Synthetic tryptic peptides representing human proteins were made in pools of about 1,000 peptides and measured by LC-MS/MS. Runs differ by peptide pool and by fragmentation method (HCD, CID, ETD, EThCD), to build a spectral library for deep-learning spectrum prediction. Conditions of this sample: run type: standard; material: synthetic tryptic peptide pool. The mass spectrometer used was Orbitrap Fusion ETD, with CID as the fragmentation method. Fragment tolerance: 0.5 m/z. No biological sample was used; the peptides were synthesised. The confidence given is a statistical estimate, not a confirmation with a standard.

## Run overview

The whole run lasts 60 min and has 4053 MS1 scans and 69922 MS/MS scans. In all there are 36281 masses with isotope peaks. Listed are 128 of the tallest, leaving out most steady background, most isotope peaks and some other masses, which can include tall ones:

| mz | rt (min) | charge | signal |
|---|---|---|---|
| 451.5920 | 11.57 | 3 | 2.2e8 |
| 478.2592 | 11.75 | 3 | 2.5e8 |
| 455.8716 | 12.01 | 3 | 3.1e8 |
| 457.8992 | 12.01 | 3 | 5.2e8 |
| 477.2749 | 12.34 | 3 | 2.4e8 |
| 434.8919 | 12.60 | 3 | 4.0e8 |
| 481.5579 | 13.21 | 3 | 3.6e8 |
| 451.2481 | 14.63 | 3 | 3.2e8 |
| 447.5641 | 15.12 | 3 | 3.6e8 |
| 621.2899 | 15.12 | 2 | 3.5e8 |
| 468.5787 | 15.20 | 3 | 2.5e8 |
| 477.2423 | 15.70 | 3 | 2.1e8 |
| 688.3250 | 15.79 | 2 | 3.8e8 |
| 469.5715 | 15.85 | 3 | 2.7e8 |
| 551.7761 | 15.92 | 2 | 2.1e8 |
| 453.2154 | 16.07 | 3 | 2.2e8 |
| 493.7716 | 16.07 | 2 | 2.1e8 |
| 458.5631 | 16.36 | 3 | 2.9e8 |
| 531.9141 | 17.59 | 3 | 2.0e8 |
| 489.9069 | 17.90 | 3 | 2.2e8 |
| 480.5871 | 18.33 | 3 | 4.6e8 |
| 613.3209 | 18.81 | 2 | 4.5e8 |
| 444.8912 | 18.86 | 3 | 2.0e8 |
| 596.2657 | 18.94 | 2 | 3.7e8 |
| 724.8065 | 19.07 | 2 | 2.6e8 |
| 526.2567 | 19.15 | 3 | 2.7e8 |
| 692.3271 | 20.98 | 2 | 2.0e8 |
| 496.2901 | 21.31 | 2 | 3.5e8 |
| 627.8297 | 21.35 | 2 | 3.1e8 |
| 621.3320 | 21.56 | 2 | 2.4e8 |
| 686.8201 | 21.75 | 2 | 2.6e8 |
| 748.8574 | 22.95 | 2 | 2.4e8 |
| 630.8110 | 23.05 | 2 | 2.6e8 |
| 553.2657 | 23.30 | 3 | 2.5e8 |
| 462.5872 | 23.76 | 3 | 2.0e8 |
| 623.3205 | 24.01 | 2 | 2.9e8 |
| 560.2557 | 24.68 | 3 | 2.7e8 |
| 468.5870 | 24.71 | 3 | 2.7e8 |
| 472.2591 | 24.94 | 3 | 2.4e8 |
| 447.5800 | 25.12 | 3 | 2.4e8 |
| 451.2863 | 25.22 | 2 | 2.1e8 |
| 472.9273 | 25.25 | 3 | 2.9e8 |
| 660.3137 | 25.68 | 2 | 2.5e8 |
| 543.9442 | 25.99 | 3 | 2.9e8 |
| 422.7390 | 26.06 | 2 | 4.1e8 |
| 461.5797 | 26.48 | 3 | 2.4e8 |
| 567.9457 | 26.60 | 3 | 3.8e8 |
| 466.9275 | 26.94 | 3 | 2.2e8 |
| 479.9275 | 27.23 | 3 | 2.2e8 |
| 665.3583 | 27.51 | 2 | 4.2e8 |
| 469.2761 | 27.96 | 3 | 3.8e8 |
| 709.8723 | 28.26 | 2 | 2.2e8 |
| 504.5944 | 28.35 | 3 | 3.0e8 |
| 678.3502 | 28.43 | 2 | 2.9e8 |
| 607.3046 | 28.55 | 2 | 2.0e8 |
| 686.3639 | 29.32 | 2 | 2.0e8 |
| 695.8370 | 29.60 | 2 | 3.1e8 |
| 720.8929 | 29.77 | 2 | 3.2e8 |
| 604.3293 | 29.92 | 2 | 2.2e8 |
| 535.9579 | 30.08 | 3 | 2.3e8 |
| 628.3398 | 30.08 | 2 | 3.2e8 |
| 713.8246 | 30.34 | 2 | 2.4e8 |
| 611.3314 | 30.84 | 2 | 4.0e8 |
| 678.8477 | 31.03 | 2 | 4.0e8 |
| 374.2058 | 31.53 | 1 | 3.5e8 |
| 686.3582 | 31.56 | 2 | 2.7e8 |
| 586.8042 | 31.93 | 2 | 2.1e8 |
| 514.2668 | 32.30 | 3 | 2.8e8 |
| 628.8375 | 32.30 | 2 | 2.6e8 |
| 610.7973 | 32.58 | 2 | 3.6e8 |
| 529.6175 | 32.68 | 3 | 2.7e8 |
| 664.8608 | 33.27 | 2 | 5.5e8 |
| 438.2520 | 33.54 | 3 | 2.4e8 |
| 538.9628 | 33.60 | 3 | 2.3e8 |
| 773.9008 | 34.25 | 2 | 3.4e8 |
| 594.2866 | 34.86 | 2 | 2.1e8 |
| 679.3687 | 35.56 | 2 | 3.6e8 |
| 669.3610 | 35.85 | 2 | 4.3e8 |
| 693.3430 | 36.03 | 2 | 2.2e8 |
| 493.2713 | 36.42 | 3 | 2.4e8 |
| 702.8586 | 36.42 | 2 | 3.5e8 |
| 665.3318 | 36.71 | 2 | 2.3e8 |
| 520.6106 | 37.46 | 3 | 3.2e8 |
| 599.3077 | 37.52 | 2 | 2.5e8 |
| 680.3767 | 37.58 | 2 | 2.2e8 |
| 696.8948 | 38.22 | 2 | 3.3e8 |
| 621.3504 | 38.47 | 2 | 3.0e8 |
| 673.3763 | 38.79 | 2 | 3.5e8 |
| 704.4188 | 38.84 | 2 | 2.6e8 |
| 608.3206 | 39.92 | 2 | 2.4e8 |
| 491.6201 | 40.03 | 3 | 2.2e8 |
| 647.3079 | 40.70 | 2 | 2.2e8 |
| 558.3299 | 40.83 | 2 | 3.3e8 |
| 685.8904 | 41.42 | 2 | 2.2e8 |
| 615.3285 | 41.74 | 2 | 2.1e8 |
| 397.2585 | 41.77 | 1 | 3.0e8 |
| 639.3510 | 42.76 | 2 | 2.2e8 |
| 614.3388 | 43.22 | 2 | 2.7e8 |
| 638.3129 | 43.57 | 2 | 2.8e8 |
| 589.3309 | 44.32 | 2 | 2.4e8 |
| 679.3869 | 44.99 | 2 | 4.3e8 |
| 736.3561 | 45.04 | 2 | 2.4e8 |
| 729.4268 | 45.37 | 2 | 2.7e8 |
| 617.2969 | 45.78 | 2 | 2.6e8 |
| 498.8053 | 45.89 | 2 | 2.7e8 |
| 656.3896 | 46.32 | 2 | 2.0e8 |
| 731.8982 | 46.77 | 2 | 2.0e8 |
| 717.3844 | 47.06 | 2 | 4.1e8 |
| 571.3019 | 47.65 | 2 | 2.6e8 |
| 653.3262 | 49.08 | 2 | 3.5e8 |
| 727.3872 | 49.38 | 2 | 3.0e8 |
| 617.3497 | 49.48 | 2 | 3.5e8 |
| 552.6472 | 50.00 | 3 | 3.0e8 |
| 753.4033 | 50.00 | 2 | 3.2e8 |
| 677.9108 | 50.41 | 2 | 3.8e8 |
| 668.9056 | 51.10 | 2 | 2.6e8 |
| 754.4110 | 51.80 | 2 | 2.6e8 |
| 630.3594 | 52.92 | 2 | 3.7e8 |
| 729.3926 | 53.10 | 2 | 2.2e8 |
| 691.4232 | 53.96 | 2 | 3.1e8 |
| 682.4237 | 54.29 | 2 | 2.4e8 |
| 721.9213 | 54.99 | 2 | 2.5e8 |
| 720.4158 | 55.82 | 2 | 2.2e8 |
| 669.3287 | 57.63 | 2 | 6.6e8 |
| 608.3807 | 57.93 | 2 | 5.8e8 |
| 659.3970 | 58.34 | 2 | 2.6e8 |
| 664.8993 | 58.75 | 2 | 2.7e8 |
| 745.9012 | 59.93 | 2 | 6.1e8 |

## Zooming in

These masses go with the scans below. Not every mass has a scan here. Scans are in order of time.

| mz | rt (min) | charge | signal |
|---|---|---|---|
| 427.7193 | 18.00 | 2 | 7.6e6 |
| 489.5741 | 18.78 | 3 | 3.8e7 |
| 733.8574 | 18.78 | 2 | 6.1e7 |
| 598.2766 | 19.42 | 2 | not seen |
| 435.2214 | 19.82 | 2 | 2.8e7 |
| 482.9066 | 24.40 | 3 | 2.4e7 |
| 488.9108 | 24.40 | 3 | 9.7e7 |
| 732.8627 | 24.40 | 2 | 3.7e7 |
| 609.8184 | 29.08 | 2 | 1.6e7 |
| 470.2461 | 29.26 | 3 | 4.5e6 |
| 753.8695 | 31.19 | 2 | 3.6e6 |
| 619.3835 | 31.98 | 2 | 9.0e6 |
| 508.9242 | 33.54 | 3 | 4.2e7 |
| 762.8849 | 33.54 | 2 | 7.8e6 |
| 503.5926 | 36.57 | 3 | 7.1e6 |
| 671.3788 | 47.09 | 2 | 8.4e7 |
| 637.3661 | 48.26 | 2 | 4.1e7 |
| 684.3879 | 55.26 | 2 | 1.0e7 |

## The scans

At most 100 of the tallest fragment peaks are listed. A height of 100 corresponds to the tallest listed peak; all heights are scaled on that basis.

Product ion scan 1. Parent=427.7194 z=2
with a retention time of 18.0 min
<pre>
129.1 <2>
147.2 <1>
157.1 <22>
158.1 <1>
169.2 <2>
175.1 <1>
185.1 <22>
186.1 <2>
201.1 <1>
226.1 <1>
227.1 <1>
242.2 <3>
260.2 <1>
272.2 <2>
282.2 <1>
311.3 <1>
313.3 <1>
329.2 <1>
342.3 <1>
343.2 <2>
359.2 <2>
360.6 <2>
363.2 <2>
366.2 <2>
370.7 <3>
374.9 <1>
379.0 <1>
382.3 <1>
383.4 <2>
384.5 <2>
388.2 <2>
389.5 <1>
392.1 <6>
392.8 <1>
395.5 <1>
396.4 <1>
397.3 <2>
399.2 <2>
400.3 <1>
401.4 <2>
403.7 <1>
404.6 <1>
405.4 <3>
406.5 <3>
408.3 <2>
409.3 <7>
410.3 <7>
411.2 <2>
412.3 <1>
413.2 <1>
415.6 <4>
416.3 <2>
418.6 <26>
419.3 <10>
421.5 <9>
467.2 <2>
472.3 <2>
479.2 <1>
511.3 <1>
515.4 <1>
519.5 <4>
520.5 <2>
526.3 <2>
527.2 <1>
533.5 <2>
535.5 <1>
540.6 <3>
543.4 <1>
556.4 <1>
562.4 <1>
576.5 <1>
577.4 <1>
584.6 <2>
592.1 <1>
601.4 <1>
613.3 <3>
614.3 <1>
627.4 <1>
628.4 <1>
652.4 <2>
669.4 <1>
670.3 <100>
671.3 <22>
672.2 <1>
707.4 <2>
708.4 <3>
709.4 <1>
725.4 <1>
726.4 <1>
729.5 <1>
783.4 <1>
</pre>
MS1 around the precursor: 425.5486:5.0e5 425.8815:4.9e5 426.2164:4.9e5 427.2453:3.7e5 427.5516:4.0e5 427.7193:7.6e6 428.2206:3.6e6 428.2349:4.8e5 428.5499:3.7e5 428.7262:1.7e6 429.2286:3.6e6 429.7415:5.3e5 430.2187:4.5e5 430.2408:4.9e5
Assignments: y3 = 397.3 | y4 = 526.3 | y5 = 613.3 | y6 = 670.3 | y7^2 = 392.1 | b2 = 185.1 | b3 = 242.2 | b7 = 708.4 | y6-H2O = 652.4 | a2 = 157.1 | prec-H2O^2 = 418.6 | y5 isotope = 614.3 | y6 isotope = 671.3 | b7 isotope = 709.4
Candidate peptides:
1) ALGSESYK (0.99)

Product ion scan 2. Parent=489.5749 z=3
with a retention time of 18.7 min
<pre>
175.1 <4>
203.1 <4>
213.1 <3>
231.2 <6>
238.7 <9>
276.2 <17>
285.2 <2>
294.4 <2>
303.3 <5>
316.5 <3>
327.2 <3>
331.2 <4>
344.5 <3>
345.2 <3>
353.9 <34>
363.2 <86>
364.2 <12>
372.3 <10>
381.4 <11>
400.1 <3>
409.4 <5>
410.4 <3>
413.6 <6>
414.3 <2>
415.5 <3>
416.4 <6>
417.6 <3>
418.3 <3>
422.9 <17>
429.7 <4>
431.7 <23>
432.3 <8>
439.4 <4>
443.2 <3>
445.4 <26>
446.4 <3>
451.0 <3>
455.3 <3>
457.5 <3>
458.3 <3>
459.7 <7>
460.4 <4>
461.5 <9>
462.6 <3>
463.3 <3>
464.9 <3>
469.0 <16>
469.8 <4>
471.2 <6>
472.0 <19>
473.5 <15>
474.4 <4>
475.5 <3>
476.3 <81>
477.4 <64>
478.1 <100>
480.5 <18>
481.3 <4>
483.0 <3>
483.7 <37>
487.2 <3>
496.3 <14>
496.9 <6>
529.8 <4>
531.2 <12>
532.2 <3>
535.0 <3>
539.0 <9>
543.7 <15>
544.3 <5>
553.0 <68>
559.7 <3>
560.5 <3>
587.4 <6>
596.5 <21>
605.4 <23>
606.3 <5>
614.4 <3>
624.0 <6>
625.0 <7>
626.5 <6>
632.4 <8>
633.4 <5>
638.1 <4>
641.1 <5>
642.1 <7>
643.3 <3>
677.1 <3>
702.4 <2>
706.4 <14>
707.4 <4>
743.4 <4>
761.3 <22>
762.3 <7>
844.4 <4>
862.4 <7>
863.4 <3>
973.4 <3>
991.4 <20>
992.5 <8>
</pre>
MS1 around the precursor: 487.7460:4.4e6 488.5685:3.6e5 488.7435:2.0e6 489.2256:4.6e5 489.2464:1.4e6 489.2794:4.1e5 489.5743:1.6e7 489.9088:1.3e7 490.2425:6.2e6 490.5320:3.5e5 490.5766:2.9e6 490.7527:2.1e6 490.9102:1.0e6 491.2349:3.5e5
Assignments: y2 = 276.2 | y3 = 363.2 | y4 = 476.3 | y4^2 = 238.7 | y5 = 605.4 | y6 = 706.4 | y6^2 = 353.9 | y8^2 = 469.0 | b2 = 203.1 | b3 = 331.2 | b5 = 531.2 | b6 = 632.4 | b7 = 761.3 | b7^2 = 381.4 | b8 = 862.4 | b8^2 = 431.7 | b9 = 991.4 | b9^2 = 496.3 | b10^2 = 553.0 | b11^2 = 596.5 | b7-H2O^2 = 372.3 | b8-H2O^2 = 422.9 | b10-H2O^2 = 543.7 | prec-H2O^3 = 483.7 | y3 isotope = 364.2 | b5 isotope = 532.2 | y5 isotope = 606.3 | y6 isotope = 707.4 | b7 isotope = 762.3 | b8 isotope = 863.4 | b9 isotope = 992.5
Candidate peptides:
1) DSKAETETEISTR (0.99)

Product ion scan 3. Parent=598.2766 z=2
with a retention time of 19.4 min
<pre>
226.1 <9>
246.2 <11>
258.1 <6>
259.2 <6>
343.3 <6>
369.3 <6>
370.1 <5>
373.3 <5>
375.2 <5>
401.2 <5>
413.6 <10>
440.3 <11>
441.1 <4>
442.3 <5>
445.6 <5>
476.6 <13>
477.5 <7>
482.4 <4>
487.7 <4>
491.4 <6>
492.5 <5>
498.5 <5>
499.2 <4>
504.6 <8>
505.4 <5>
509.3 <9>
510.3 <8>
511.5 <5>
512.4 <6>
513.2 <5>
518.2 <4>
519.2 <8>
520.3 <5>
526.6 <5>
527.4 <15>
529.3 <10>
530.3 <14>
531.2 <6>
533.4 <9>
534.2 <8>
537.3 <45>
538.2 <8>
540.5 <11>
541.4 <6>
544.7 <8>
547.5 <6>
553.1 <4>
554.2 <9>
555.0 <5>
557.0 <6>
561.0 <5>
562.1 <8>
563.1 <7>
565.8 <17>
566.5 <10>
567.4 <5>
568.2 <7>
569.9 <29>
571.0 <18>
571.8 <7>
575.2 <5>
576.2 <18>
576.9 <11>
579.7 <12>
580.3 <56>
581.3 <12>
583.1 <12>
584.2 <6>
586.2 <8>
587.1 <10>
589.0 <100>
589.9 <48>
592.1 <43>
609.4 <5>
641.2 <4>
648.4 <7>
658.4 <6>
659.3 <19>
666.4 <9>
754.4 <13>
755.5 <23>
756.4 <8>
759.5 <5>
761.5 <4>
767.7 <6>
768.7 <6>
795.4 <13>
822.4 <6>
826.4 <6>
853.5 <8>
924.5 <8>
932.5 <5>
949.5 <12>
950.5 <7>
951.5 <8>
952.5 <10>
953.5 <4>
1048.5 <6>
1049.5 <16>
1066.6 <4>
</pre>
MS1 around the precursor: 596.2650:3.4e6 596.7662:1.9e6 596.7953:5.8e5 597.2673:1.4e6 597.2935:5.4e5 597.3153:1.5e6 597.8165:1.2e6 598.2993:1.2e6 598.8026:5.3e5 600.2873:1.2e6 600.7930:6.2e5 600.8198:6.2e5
Assignments: y3 = 246.2 | y4 = 343.3 | y5 = 440.3 | y6 = 537.3 | y10 = 952.5 | b6 = 659.3 | b8 = 853.5 | b2-H2O = 226.1 | b6-H2O = 641.2 | b9-H2O = 932.5 | prec-H2O^2 = 589.0 | y5 isotope = 441.1 | y6 isotope = 538.2 | y10 isotope = 953.5
Candidate peptides:
1) WGDQDGPPPGLG (0.60)

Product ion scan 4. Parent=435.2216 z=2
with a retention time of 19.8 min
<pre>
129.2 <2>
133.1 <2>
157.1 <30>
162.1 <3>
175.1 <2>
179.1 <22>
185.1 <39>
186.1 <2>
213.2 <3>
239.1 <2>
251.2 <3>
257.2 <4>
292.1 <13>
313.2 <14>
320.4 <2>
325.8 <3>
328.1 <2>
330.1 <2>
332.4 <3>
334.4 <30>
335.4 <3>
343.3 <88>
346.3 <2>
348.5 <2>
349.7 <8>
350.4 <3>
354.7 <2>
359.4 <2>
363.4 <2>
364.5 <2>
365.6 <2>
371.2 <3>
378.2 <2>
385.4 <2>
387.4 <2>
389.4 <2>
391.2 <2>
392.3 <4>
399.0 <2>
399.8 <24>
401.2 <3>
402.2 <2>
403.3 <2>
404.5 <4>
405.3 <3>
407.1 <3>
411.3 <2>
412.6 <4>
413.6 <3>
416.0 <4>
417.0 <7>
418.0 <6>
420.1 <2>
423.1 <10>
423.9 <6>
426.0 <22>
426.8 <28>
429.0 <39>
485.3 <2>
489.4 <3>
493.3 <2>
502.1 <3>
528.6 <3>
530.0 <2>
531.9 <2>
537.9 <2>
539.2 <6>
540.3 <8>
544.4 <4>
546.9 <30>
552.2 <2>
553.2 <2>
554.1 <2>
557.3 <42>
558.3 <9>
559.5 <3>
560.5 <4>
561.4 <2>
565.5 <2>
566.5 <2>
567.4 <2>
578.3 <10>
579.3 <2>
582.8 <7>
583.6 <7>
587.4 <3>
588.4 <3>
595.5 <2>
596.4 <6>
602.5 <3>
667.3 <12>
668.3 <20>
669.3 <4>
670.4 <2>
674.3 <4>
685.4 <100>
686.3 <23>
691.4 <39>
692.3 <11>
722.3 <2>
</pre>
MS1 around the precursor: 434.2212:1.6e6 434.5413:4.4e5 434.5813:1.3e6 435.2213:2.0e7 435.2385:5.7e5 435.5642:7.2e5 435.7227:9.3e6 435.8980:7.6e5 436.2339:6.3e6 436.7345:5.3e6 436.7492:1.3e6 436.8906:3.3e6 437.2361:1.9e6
Assignments: y1 = 179.1 | y2 = 292.1 | y3 = 429.0 | y4 = 557.3 | y5 = 685.4 | y5^2 = 343.3 | y6^2 = 399.8 | b2 = 185.1 | b3 = 313.2 | b5 = 578.3 | b6 = 691.4 | y4-NH3 = 540.3 | y5-H2O = 667.3 | y5-NH3 = 668.3 | b6-NH3 = 674.3 | a2 = 157.1 | prec-H2O^2 = 426.0 | y4 isotope = 558.3 | b5 isotope = 579.3 | y5-NH3 isotope = 669.3 | y5 isotope = 686.3 | b6 isotope = 692.3
Candidate peptides:
1) ALQQHLC[Carbamidomethyl] (0.99)

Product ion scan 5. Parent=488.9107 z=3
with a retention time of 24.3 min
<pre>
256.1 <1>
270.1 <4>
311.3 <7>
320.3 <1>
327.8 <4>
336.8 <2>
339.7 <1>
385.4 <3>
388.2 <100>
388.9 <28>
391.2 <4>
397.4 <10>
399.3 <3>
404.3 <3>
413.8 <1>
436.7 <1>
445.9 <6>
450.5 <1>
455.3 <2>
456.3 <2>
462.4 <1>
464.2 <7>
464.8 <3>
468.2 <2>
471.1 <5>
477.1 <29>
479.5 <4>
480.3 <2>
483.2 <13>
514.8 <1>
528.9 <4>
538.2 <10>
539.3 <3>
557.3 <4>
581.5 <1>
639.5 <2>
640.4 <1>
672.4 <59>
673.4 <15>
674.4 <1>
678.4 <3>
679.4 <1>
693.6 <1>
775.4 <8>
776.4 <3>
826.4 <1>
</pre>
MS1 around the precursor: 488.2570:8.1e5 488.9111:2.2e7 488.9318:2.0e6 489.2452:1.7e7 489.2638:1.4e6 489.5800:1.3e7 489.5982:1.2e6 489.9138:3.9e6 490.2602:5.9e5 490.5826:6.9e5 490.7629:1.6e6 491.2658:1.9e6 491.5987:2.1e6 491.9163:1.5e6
Assignments: y3 = 391.2 | y4 = 538.2 | y7^2 = 397.4 | b3 = 399.3 | b5 = 557.3 | b6 = 672.4 | b6^2 = 336.8 | b7^2 = 385.4 | b8 = 826.4 | b9^2 = 464.2 | y6-H2O = 678.4 | y7-H2O = 775.4 | y7-H2O^2 = 388.2 | b6-H2O^2 = 327.8 | b10-H2O^2 = 528.9 | prec-H2O^3 = 483.2 | b6 isotope = 673.4 | y6-H2O isotope = 679.4
Candidate peptides:
1) RLEGTDPGTFSER (0.99)

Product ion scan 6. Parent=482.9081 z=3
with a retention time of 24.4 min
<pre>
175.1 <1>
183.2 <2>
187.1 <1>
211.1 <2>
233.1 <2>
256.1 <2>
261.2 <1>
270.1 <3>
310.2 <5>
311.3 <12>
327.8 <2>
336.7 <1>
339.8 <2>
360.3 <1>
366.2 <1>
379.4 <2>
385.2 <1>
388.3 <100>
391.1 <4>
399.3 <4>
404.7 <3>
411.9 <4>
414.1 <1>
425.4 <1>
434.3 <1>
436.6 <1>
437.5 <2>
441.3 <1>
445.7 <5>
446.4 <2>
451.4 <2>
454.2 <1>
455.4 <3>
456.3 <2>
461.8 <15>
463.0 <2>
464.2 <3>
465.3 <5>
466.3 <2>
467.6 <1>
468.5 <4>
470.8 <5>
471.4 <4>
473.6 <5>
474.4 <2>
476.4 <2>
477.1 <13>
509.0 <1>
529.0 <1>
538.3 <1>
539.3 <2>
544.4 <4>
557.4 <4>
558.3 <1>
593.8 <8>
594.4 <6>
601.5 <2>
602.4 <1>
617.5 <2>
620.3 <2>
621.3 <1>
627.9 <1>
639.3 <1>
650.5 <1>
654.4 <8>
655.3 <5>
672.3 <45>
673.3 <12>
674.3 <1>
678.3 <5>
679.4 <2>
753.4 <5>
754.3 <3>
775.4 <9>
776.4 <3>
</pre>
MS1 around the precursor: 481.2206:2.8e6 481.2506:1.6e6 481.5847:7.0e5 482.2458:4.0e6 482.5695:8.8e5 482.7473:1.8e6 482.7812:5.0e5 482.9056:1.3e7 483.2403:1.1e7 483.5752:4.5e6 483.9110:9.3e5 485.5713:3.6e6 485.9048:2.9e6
Against scan 5, this peptide measures about 18.01 Da lighter. The peaks in common include scan 5's b3, b5, b6 and y3. Shifted by that mass, divided by the ion's charge: scan 5's b9^2 to 455.4, y7^2 to 388.3.
Assignments: y3 = 391.1 | y5^2 = 311.3 | y6 = 678.3 | y7 = 775.4 | y7^2 = 388.3 | y8^2 = 445.7 | b3 = 399.3 | b5 = 557.4 | b6 = 672.3 | b9^2 = 455.4 | b5-H2O = 539.3 | prec-H2O^3 = 477.1 | b5 isotope = 558.3 | b6 isotope = 673.3 | y6 isotope = 679.4 | y7 isotope = 776.4
Candidate peptides:
1) RLEGTDPGT[Dehydrated]FSER (0.80)

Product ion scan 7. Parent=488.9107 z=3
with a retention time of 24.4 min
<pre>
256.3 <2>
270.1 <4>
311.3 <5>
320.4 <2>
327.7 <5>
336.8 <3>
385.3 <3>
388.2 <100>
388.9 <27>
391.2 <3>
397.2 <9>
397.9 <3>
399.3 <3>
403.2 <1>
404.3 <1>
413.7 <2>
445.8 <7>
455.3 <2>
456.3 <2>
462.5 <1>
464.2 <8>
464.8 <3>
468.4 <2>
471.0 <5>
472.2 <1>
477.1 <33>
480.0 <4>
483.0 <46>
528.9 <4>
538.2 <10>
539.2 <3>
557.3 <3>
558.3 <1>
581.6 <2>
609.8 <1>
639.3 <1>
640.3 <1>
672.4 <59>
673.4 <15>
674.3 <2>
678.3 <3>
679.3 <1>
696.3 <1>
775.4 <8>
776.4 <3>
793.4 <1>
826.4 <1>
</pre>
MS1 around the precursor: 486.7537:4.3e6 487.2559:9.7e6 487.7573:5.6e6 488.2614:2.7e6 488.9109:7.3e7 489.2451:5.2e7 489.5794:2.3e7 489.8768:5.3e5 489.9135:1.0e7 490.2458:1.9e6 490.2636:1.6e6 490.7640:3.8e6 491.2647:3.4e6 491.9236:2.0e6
The same precursor as scan 5 and at about the same time. Shared peaks include scan 5's b6, b6^2, b7^2, b8, b9^2, y3, y4 and y7^2.
Assignments: y3 = 391.2 | y4 = 538.2 | y6 = 696.3 | y7 = 793.4 | y7^2 = 397.2 | b3 = 399.3 | b5 = 557.3 | b6 = 672.4 | b6^2 = 336.8 | b7^2 = 385.3 | b8 = 826.4 | b8^2 = 413.7 | b9^2 = 464.2 | y6-H2O = 678.3 | y7-H2O = 775.4 | y7-H2O^2 = 388.2 | y7-NH3^2 = 388.9 | y8-H2O^2 = 445.8 | b6-H2O^2 = 327.7 | prec-H2O^3 = 483.0 | b5 isotope = 558.3 | b6 isotope = 673.4 | y6-H2O isotope = 679.3
Candidate peptides:
1) RLEGTDPGTFSER (0.99)

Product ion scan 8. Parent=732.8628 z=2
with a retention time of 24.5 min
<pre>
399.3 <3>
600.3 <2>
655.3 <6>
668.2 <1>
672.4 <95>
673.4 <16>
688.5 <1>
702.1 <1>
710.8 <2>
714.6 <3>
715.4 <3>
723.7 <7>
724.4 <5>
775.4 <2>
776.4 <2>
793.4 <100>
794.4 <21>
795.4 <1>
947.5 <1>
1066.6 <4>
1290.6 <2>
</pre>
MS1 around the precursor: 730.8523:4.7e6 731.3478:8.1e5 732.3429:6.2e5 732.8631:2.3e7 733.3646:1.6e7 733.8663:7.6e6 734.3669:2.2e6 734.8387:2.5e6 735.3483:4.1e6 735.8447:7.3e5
Same neutral mass as scan 7, at another charge and at about the same time. The peaks in common include that scan's b3, b6 and y7.
Assignments: y7 = 793.4 | y10 = 1066.6 | b3 = 399.3 | b6 = 672.4 | y7-H2O = 775.4 | b6-NH3 = 655.3 | b6 isotope = 673.4 | y7 isotope = 794.4
Candidate peptides:
1) RLEGTDPGTFSER (0.90)

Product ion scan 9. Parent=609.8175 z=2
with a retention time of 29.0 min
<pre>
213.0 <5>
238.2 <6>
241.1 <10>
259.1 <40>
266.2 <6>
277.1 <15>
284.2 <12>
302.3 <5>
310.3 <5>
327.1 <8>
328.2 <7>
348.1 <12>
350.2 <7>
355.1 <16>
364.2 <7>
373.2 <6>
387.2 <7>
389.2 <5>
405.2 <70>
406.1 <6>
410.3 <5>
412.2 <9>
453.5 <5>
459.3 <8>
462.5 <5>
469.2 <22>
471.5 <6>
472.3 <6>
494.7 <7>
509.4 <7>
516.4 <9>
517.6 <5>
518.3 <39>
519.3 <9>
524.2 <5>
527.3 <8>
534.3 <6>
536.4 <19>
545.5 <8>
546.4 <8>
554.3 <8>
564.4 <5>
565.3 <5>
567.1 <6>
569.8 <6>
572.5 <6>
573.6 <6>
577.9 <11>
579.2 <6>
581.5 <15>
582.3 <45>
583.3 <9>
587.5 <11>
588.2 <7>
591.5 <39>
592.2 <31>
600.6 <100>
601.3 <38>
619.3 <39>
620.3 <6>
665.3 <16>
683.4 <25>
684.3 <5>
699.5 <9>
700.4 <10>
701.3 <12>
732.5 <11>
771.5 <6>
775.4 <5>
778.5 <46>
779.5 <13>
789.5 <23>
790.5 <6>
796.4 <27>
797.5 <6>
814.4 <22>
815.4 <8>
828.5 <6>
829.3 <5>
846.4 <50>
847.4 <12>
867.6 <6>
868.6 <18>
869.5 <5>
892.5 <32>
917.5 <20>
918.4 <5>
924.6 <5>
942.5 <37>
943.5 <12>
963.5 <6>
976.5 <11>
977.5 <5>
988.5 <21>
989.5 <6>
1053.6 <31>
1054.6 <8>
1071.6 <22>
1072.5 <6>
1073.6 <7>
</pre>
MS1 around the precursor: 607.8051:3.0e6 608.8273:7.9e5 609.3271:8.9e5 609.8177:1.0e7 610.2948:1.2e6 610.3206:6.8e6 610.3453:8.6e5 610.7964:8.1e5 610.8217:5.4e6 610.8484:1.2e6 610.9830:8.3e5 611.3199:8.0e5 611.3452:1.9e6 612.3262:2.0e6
Assignments: y2 = 277.1 | y3 = 405.2 | y4 = 518.3 | y5 = 619.3 | y6 = 732.5 | y7 = 789.5 | y8 = 846.4 | y9 = 917.5 | y10 = 988.5 | b3 = 302.3 | b4 = 373.2 | b8 = 701.3 | b9 = 814.4 | b10 = 942.5 | b11 = 1071.6 | y2-H2O = 259.1 | y3-H2O = 387.2 | y7-H2O = 771.5 | y8-H2O = 828.5 | b2-H2O = 213.0 | b3-H2O = 284.2 | b4-H2O = 355.1 | b5-H2O = 412.2 | b6-H2O = 469.2 | b7-H2O = 582.3 | b8-H2O = 683.4 | b9-H2O = 796.4 | b11-H2O = 1053.6 | b11^2 or y11-H2O^2 = 536.4 | prec-H2O^2 = 600.6 | y3 isotope = 406.1 | y4 isotope = 519.3 | b7-H2O isotope = 583.3 | y5 isotope = 620.3 | b8-H2O isotope = 684.3 | y7 isotope = 790.5 | b9-H2O isotope = 797.5 | b9 isotope = 815.4 | y8 isotope = 847.4 | y9 isotope = 918.4 | b10 isotope = 943.5 | y10 isotope = 989.5
Candidate peptides:
1) ETAAGGLTLKEE (0.99)

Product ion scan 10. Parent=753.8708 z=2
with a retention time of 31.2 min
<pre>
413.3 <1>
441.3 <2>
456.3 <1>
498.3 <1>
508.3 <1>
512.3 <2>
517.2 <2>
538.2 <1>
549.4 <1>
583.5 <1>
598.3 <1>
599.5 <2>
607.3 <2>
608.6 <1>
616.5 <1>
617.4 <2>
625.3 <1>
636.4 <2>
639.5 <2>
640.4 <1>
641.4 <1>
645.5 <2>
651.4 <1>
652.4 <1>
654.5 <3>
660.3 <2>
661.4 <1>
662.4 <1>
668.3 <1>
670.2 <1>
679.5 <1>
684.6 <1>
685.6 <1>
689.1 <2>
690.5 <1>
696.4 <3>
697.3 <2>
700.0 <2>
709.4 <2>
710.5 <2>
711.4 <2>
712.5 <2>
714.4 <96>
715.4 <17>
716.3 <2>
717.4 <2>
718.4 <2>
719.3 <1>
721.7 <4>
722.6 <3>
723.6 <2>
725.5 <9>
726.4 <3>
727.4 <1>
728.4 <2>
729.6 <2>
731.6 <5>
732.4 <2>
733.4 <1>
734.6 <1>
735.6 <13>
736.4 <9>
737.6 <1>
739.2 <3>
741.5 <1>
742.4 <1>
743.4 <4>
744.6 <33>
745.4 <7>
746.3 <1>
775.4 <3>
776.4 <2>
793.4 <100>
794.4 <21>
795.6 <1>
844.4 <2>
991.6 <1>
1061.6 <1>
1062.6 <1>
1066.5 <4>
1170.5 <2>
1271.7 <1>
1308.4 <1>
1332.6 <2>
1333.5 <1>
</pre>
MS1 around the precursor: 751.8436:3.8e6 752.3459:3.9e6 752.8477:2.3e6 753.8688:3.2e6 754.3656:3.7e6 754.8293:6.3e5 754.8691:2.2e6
Compared with scan 8, this peptide measures about 42.02 Da heavier. Shared peaks include that scan's y7 and y10. Moved by the same mass: that scan's b3 to 441.3, b6 to 714.4.
Assignments: y5 = 639.5 | y7 = 793.4 | y10 = 1066.5 | b3 = 441.3 | b6 = 714.4 | b12 = 1332.6 | y7-H2O = 775.4 | prec-H2O^2 = 744.6 | b6 isotope = 715.4 | b12 isotope = 1333.5
Candidate peptides:
1) [Acetyl]-RLEGTDPGTFSER (0.80)

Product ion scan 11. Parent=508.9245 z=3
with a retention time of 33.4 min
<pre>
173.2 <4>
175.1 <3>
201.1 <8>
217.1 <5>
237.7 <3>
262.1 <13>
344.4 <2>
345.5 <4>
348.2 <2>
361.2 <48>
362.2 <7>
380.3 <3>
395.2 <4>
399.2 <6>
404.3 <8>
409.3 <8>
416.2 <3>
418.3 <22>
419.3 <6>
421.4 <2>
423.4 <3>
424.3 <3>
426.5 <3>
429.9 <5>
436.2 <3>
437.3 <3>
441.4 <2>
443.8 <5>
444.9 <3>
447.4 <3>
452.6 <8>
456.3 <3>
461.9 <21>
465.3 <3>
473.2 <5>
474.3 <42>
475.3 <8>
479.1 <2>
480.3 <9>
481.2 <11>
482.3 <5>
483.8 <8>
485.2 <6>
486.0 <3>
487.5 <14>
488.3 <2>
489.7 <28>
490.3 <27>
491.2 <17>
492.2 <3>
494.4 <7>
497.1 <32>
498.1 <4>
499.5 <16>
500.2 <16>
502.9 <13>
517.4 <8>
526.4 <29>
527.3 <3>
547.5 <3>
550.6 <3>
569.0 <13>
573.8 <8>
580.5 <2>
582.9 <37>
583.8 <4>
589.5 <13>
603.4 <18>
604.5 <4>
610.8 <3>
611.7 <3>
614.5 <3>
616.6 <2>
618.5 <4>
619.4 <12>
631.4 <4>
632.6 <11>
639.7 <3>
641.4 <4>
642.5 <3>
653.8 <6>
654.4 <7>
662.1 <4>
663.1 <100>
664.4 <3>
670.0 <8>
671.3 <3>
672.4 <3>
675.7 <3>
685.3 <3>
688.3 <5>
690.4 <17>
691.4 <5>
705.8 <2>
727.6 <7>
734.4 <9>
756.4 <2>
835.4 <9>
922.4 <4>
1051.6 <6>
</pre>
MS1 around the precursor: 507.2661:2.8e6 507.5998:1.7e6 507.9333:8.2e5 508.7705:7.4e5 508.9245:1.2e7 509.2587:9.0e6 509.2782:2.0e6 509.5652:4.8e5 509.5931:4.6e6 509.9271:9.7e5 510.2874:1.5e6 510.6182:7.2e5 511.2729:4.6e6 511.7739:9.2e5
Assignments: y1 = 175.1 | y2 = 262.1 | y3 = 361.2 | y4 = 474.3 | y5 = 603.4 | y6 = 690.4 | y10^2 = 589.5 | y11^2 = 663.1 | b2 = 201.1 | b6 = 688.3 | b7 = 835.4 | b7^2 = 418.3 | b8 = 922.4 | b8^2 = 461.9 | b9^2 = 526.4 | b10^2 = 582.9 | b11^2 = 632.6 | y4-H2O = 456.3 | y3 isotope = 362.2 | y4 isotope = 475.3 | y5 isotope = 604.5 | y6 isotope = 691.4
Candidate peptides:
1) AEM[Oxidation]RPSFSELVSR (0.99)

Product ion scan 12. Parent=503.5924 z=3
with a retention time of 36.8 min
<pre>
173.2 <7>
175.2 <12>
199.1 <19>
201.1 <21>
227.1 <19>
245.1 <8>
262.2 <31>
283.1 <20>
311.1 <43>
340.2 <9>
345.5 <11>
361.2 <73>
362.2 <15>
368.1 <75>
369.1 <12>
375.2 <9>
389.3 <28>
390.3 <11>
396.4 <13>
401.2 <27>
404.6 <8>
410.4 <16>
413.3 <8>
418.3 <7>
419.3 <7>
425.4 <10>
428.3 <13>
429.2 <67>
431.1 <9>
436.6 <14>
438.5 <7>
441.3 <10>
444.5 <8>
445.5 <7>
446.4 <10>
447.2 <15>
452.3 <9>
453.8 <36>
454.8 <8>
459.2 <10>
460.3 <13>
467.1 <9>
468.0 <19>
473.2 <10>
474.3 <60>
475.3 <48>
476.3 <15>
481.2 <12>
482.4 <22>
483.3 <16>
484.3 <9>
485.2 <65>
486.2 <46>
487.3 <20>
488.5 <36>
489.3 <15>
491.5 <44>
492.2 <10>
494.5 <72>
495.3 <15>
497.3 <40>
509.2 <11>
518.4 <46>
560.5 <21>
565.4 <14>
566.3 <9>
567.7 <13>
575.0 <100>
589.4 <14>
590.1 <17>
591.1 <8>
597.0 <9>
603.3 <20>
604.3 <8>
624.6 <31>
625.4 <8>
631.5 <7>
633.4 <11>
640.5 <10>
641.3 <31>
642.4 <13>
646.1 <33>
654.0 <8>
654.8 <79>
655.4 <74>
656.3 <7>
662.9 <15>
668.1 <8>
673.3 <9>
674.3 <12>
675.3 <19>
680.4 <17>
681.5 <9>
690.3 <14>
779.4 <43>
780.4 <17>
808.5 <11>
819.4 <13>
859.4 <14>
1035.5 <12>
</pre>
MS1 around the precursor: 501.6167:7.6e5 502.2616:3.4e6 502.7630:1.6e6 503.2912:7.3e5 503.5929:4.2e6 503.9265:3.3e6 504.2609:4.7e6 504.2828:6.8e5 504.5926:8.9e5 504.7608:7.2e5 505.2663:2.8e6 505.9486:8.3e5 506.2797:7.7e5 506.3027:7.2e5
Compared with scan 11, this peptide measures about 16.00 Da lighter. Shared peaks include scan 11's b2, y1, y2, y3, y4, y5, y6 and y10^2. Moved by the same mass, divided by the ion's charge: that scan's b7 to 819.4, b8^2 to 453.8, b9^2 to 518.4, b10^2 to 575.0, b11^2 to 624.6.
Assignments: y1 = 175.2 | y2 = 262.2 | y3 = 361.2 | y4 = 474.3 | y5 = 603.3 | y6 = 690.3 | y7^2 = 419.3 | y10^2 = 589.4 | y11^2 = 654.8 | b2 = 201.1 | b7 = 819.4 | b8^2 = 453.8 | b9 = 1035.5 | b9^2 = 518.4 | b10^2 = 575.0 | b11^2 = 624.6 | b12^2 = 668.1 | a2 = 173.2 | y2-NH3 or b4^2 = 245.1 | b7^2 or y7-H2O^2 = 410.4 | y3 isotope = 362.2 | y5 isotope = 604.3
Candidate peptides:
1) AEMRPSFSELVSR (0.99)

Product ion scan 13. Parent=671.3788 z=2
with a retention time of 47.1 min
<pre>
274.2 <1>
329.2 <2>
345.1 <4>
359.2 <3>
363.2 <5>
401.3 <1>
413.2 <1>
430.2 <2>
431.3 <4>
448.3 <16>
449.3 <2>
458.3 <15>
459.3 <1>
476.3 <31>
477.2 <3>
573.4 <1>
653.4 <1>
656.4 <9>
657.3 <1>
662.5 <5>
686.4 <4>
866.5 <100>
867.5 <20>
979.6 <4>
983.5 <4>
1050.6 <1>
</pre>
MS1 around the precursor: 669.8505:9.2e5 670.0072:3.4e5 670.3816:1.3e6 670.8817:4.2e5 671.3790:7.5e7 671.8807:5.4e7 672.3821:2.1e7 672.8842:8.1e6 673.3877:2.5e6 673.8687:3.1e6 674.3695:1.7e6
Assignments: y3 = 359.2 | y6 = 656.4 | y8 = 866.5 | y9 = 979.6 | b4 = 363.2 | b5 = 476.3 | b6 = 573.4 | b7 = 686.4 | b10 = 983.5 | b4-H2O = 345.1 | b5-H2O = 458.3 | a5 = 448.3 | prec-H2O^2 = 662.5 | b5-H2O isotope = 459.3 | b5 isotope = 477.2 | y6 isotope = 657.3 | y8 isotope = 867.5
Candidate peptides:
1) FGSAIPIPSLPDK (0.99)

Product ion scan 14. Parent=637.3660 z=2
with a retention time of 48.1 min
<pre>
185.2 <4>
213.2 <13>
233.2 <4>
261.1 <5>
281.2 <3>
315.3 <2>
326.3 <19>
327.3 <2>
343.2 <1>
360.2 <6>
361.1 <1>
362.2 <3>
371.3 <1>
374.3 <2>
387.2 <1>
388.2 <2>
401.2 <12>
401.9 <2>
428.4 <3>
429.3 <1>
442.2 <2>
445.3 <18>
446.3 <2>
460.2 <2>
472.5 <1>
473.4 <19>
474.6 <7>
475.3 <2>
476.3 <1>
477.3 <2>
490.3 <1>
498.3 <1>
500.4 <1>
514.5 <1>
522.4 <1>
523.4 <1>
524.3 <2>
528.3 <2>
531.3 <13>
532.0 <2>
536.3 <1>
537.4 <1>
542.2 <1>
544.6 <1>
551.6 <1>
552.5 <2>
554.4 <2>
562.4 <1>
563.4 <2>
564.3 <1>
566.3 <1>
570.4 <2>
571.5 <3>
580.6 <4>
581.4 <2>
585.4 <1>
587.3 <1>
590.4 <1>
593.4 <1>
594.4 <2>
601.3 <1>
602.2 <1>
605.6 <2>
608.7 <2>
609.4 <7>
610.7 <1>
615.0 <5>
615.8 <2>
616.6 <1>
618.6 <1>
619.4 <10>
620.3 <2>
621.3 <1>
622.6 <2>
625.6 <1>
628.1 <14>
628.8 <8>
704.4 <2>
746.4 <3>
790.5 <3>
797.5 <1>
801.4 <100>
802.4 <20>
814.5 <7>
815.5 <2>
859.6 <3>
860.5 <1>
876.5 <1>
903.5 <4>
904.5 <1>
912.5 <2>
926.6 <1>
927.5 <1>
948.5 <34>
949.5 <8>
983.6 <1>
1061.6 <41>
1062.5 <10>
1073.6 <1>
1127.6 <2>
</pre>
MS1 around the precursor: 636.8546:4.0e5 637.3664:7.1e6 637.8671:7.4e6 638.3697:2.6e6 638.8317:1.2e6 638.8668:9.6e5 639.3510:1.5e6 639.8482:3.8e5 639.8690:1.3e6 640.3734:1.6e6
Assignments: y4 = 362.2 | y5 = 477.3 | y7 = 704.4 | y8 = 801.4 | y8^2 = 401.2 | y9 = 948.5 | y10 = 1061.6 | y10^2 = 531.3 | b2 = 213.2 | b3 = 326.3 | b4 = 473.4 | b5 = 570.4 | b8 = 912.5 | a2 = 185.2 | a4 = 445.3 | prec-H2O^2 = 628.1 | y8 isotope = 802.4 | y9 isotope = 949.5 | y10 isotope = 1062.5
Candidate peptides:
1) LVLFPNIDAGSK (0.99)

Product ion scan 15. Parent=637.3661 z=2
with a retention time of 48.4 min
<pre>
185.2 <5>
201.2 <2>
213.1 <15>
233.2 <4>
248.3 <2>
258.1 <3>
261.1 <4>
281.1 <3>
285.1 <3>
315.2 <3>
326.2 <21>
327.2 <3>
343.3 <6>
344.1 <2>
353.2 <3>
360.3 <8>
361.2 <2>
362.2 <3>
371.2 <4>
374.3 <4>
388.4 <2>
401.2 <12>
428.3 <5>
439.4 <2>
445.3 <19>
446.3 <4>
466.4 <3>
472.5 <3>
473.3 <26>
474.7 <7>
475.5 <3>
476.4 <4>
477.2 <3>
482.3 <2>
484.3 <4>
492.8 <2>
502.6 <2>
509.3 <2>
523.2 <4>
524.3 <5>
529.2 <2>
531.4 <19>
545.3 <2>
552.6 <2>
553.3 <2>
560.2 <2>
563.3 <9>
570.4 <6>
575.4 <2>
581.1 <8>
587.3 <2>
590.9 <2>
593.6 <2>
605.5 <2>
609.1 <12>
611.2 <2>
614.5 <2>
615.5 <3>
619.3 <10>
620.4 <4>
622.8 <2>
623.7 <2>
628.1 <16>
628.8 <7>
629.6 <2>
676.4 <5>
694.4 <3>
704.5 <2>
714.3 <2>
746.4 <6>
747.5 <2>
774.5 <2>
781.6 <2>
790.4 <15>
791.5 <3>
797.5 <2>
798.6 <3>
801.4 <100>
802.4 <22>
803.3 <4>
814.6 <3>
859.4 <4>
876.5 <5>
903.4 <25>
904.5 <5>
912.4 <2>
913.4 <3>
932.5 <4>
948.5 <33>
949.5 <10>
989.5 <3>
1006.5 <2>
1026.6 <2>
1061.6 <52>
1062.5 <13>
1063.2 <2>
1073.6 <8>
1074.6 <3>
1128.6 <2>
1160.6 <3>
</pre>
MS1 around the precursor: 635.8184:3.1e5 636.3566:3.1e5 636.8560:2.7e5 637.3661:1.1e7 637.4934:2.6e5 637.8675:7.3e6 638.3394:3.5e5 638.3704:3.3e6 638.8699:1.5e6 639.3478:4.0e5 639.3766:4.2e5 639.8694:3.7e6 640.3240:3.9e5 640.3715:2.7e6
The same precursor as scan 14 and at about the same time. Recurring here: scan 14's b5, y4, y5, y8, y8^2, y9, y10 and y10^2.
Assignments: y4 = 362.2 | y5 = 477.2 | y8 = 801.4 | y8^2 = 401.2 | y9 = 948.5 | y10 = 1061.6 | y10^2 = 531.4 | y11 = 1160.6 | b2 = 213.1 | b3 = 326.2 | b4 = 473.3 | b5 = 570.4 | b7 = 797.5 | a2 = 185.2 | a4 = 445.3 | prec-H2O^2 = 628.1 | y8 isotope = 802.4 | y9 isotope = 949.5 | y10 isotope = 1062.5
Candidate peptides:
1) LVLFPNIDAGSK (0.99)

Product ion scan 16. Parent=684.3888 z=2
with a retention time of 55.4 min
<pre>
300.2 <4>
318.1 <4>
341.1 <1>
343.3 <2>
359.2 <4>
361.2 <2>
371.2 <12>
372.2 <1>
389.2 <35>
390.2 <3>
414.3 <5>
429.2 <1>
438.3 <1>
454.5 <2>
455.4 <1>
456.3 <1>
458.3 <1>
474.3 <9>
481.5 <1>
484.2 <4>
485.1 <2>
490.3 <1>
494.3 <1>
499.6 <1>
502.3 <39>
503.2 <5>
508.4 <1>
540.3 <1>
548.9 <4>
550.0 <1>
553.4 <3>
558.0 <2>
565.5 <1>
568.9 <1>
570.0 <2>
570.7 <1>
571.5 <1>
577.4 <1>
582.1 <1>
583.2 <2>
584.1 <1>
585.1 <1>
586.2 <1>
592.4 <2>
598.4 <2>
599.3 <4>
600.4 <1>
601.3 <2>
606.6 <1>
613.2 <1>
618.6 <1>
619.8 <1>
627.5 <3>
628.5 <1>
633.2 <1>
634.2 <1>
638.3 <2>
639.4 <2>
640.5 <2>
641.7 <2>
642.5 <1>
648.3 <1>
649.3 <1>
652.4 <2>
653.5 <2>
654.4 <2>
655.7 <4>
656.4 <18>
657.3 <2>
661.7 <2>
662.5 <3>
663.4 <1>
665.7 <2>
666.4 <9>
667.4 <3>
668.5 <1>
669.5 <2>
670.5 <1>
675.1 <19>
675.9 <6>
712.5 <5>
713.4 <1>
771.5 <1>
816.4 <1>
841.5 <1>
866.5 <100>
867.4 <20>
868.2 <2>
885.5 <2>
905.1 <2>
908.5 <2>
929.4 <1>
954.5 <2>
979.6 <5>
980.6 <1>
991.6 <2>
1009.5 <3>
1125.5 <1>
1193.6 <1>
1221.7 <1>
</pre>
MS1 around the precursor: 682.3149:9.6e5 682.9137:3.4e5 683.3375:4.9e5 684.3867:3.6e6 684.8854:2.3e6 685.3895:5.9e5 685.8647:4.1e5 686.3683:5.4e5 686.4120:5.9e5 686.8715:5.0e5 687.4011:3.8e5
Relative to scan 13, the neutral mass is about 26.02 Da heavier. The peaks in common include scan 13's y3, y6, y8 and y9. Shifted by that mass: that scan's b4 to 389.2, b5 to 502.3, b6 to 599.3, b7 to 712.5, b10 to 1009.5.
Assignments: y3 = 359.2 | y6 = 656.4 | y8 = 866.5 | y9 = 979.6 | b3 = 318.1 | b4 = 389.2 | b5 = 502.3 | b6 = 599.3 | b7 = 712.5 | b10 = 1009.5 | b3-H2O = 300.2 | b4-H2O = 371.2 | b5-H2O = 484.2 | b10-H2O = 991.6 | a5 = 474.3 | prec-H2O^2 = 675.1 | b4-H2O isotope = 372.2 | b4 isotope = 390.2 | b5-H2O isotope = 485.1 | b5 isotope = 503.2 | b6 isotope = 600.4 | y6 isotope = 657.3 | b7 isotope = 713.4 | y8 isotope = 867.4 | y9 isotope = 980.6
Candidate peptides:
1) [Delta:H(2)C(2)]-FGSAIPIPSLPDK (0.90)

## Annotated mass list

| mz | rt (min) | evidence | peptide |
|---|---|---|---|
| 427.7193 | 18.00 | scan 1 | ALGSESYK |
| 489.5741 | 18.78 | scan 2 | DSKAETETEISTR |
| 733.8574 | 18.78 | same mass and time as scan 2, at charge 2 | DSKAETETEISTR |
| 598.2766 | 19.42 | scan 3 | WGDQDGPPPGLG (uncertain) |
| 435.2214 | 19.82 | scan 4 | ALQQHLC[Carbamidomethyl] |
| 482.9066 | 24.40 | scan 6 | RLEGTDPGT[Dehydrated]FSER (uncertain) |
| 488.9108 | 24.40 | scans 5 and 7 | RLEGTDPGTFSER |
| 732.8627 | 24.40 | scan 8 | RLEGTDPGTFSER |
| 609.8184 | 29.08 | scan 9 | ETAAGGLTLKEE |
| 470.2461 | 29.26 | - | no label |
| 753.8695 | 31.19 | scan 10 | [Acetyl]-RLEGTDPGTFSER (uncertain) |
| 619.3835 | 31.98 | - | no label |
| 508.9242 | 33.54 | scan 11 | AEM[Oxidation]RPSFSELVSR |
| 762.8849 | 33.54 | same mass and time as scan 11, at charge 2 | AEM[Oxidation]RPSFSELVSR |
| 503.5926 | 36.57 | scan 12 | AEMRPSFSELVSR |
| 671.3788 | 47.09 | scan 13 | FGSAIPIPSLPDK |
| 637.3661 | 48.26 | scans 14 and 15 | LVLFPNIDAGSK |
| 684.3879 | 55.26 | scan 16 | [Delta:H(2)C(2)]-FGSAIPIPSLPDK |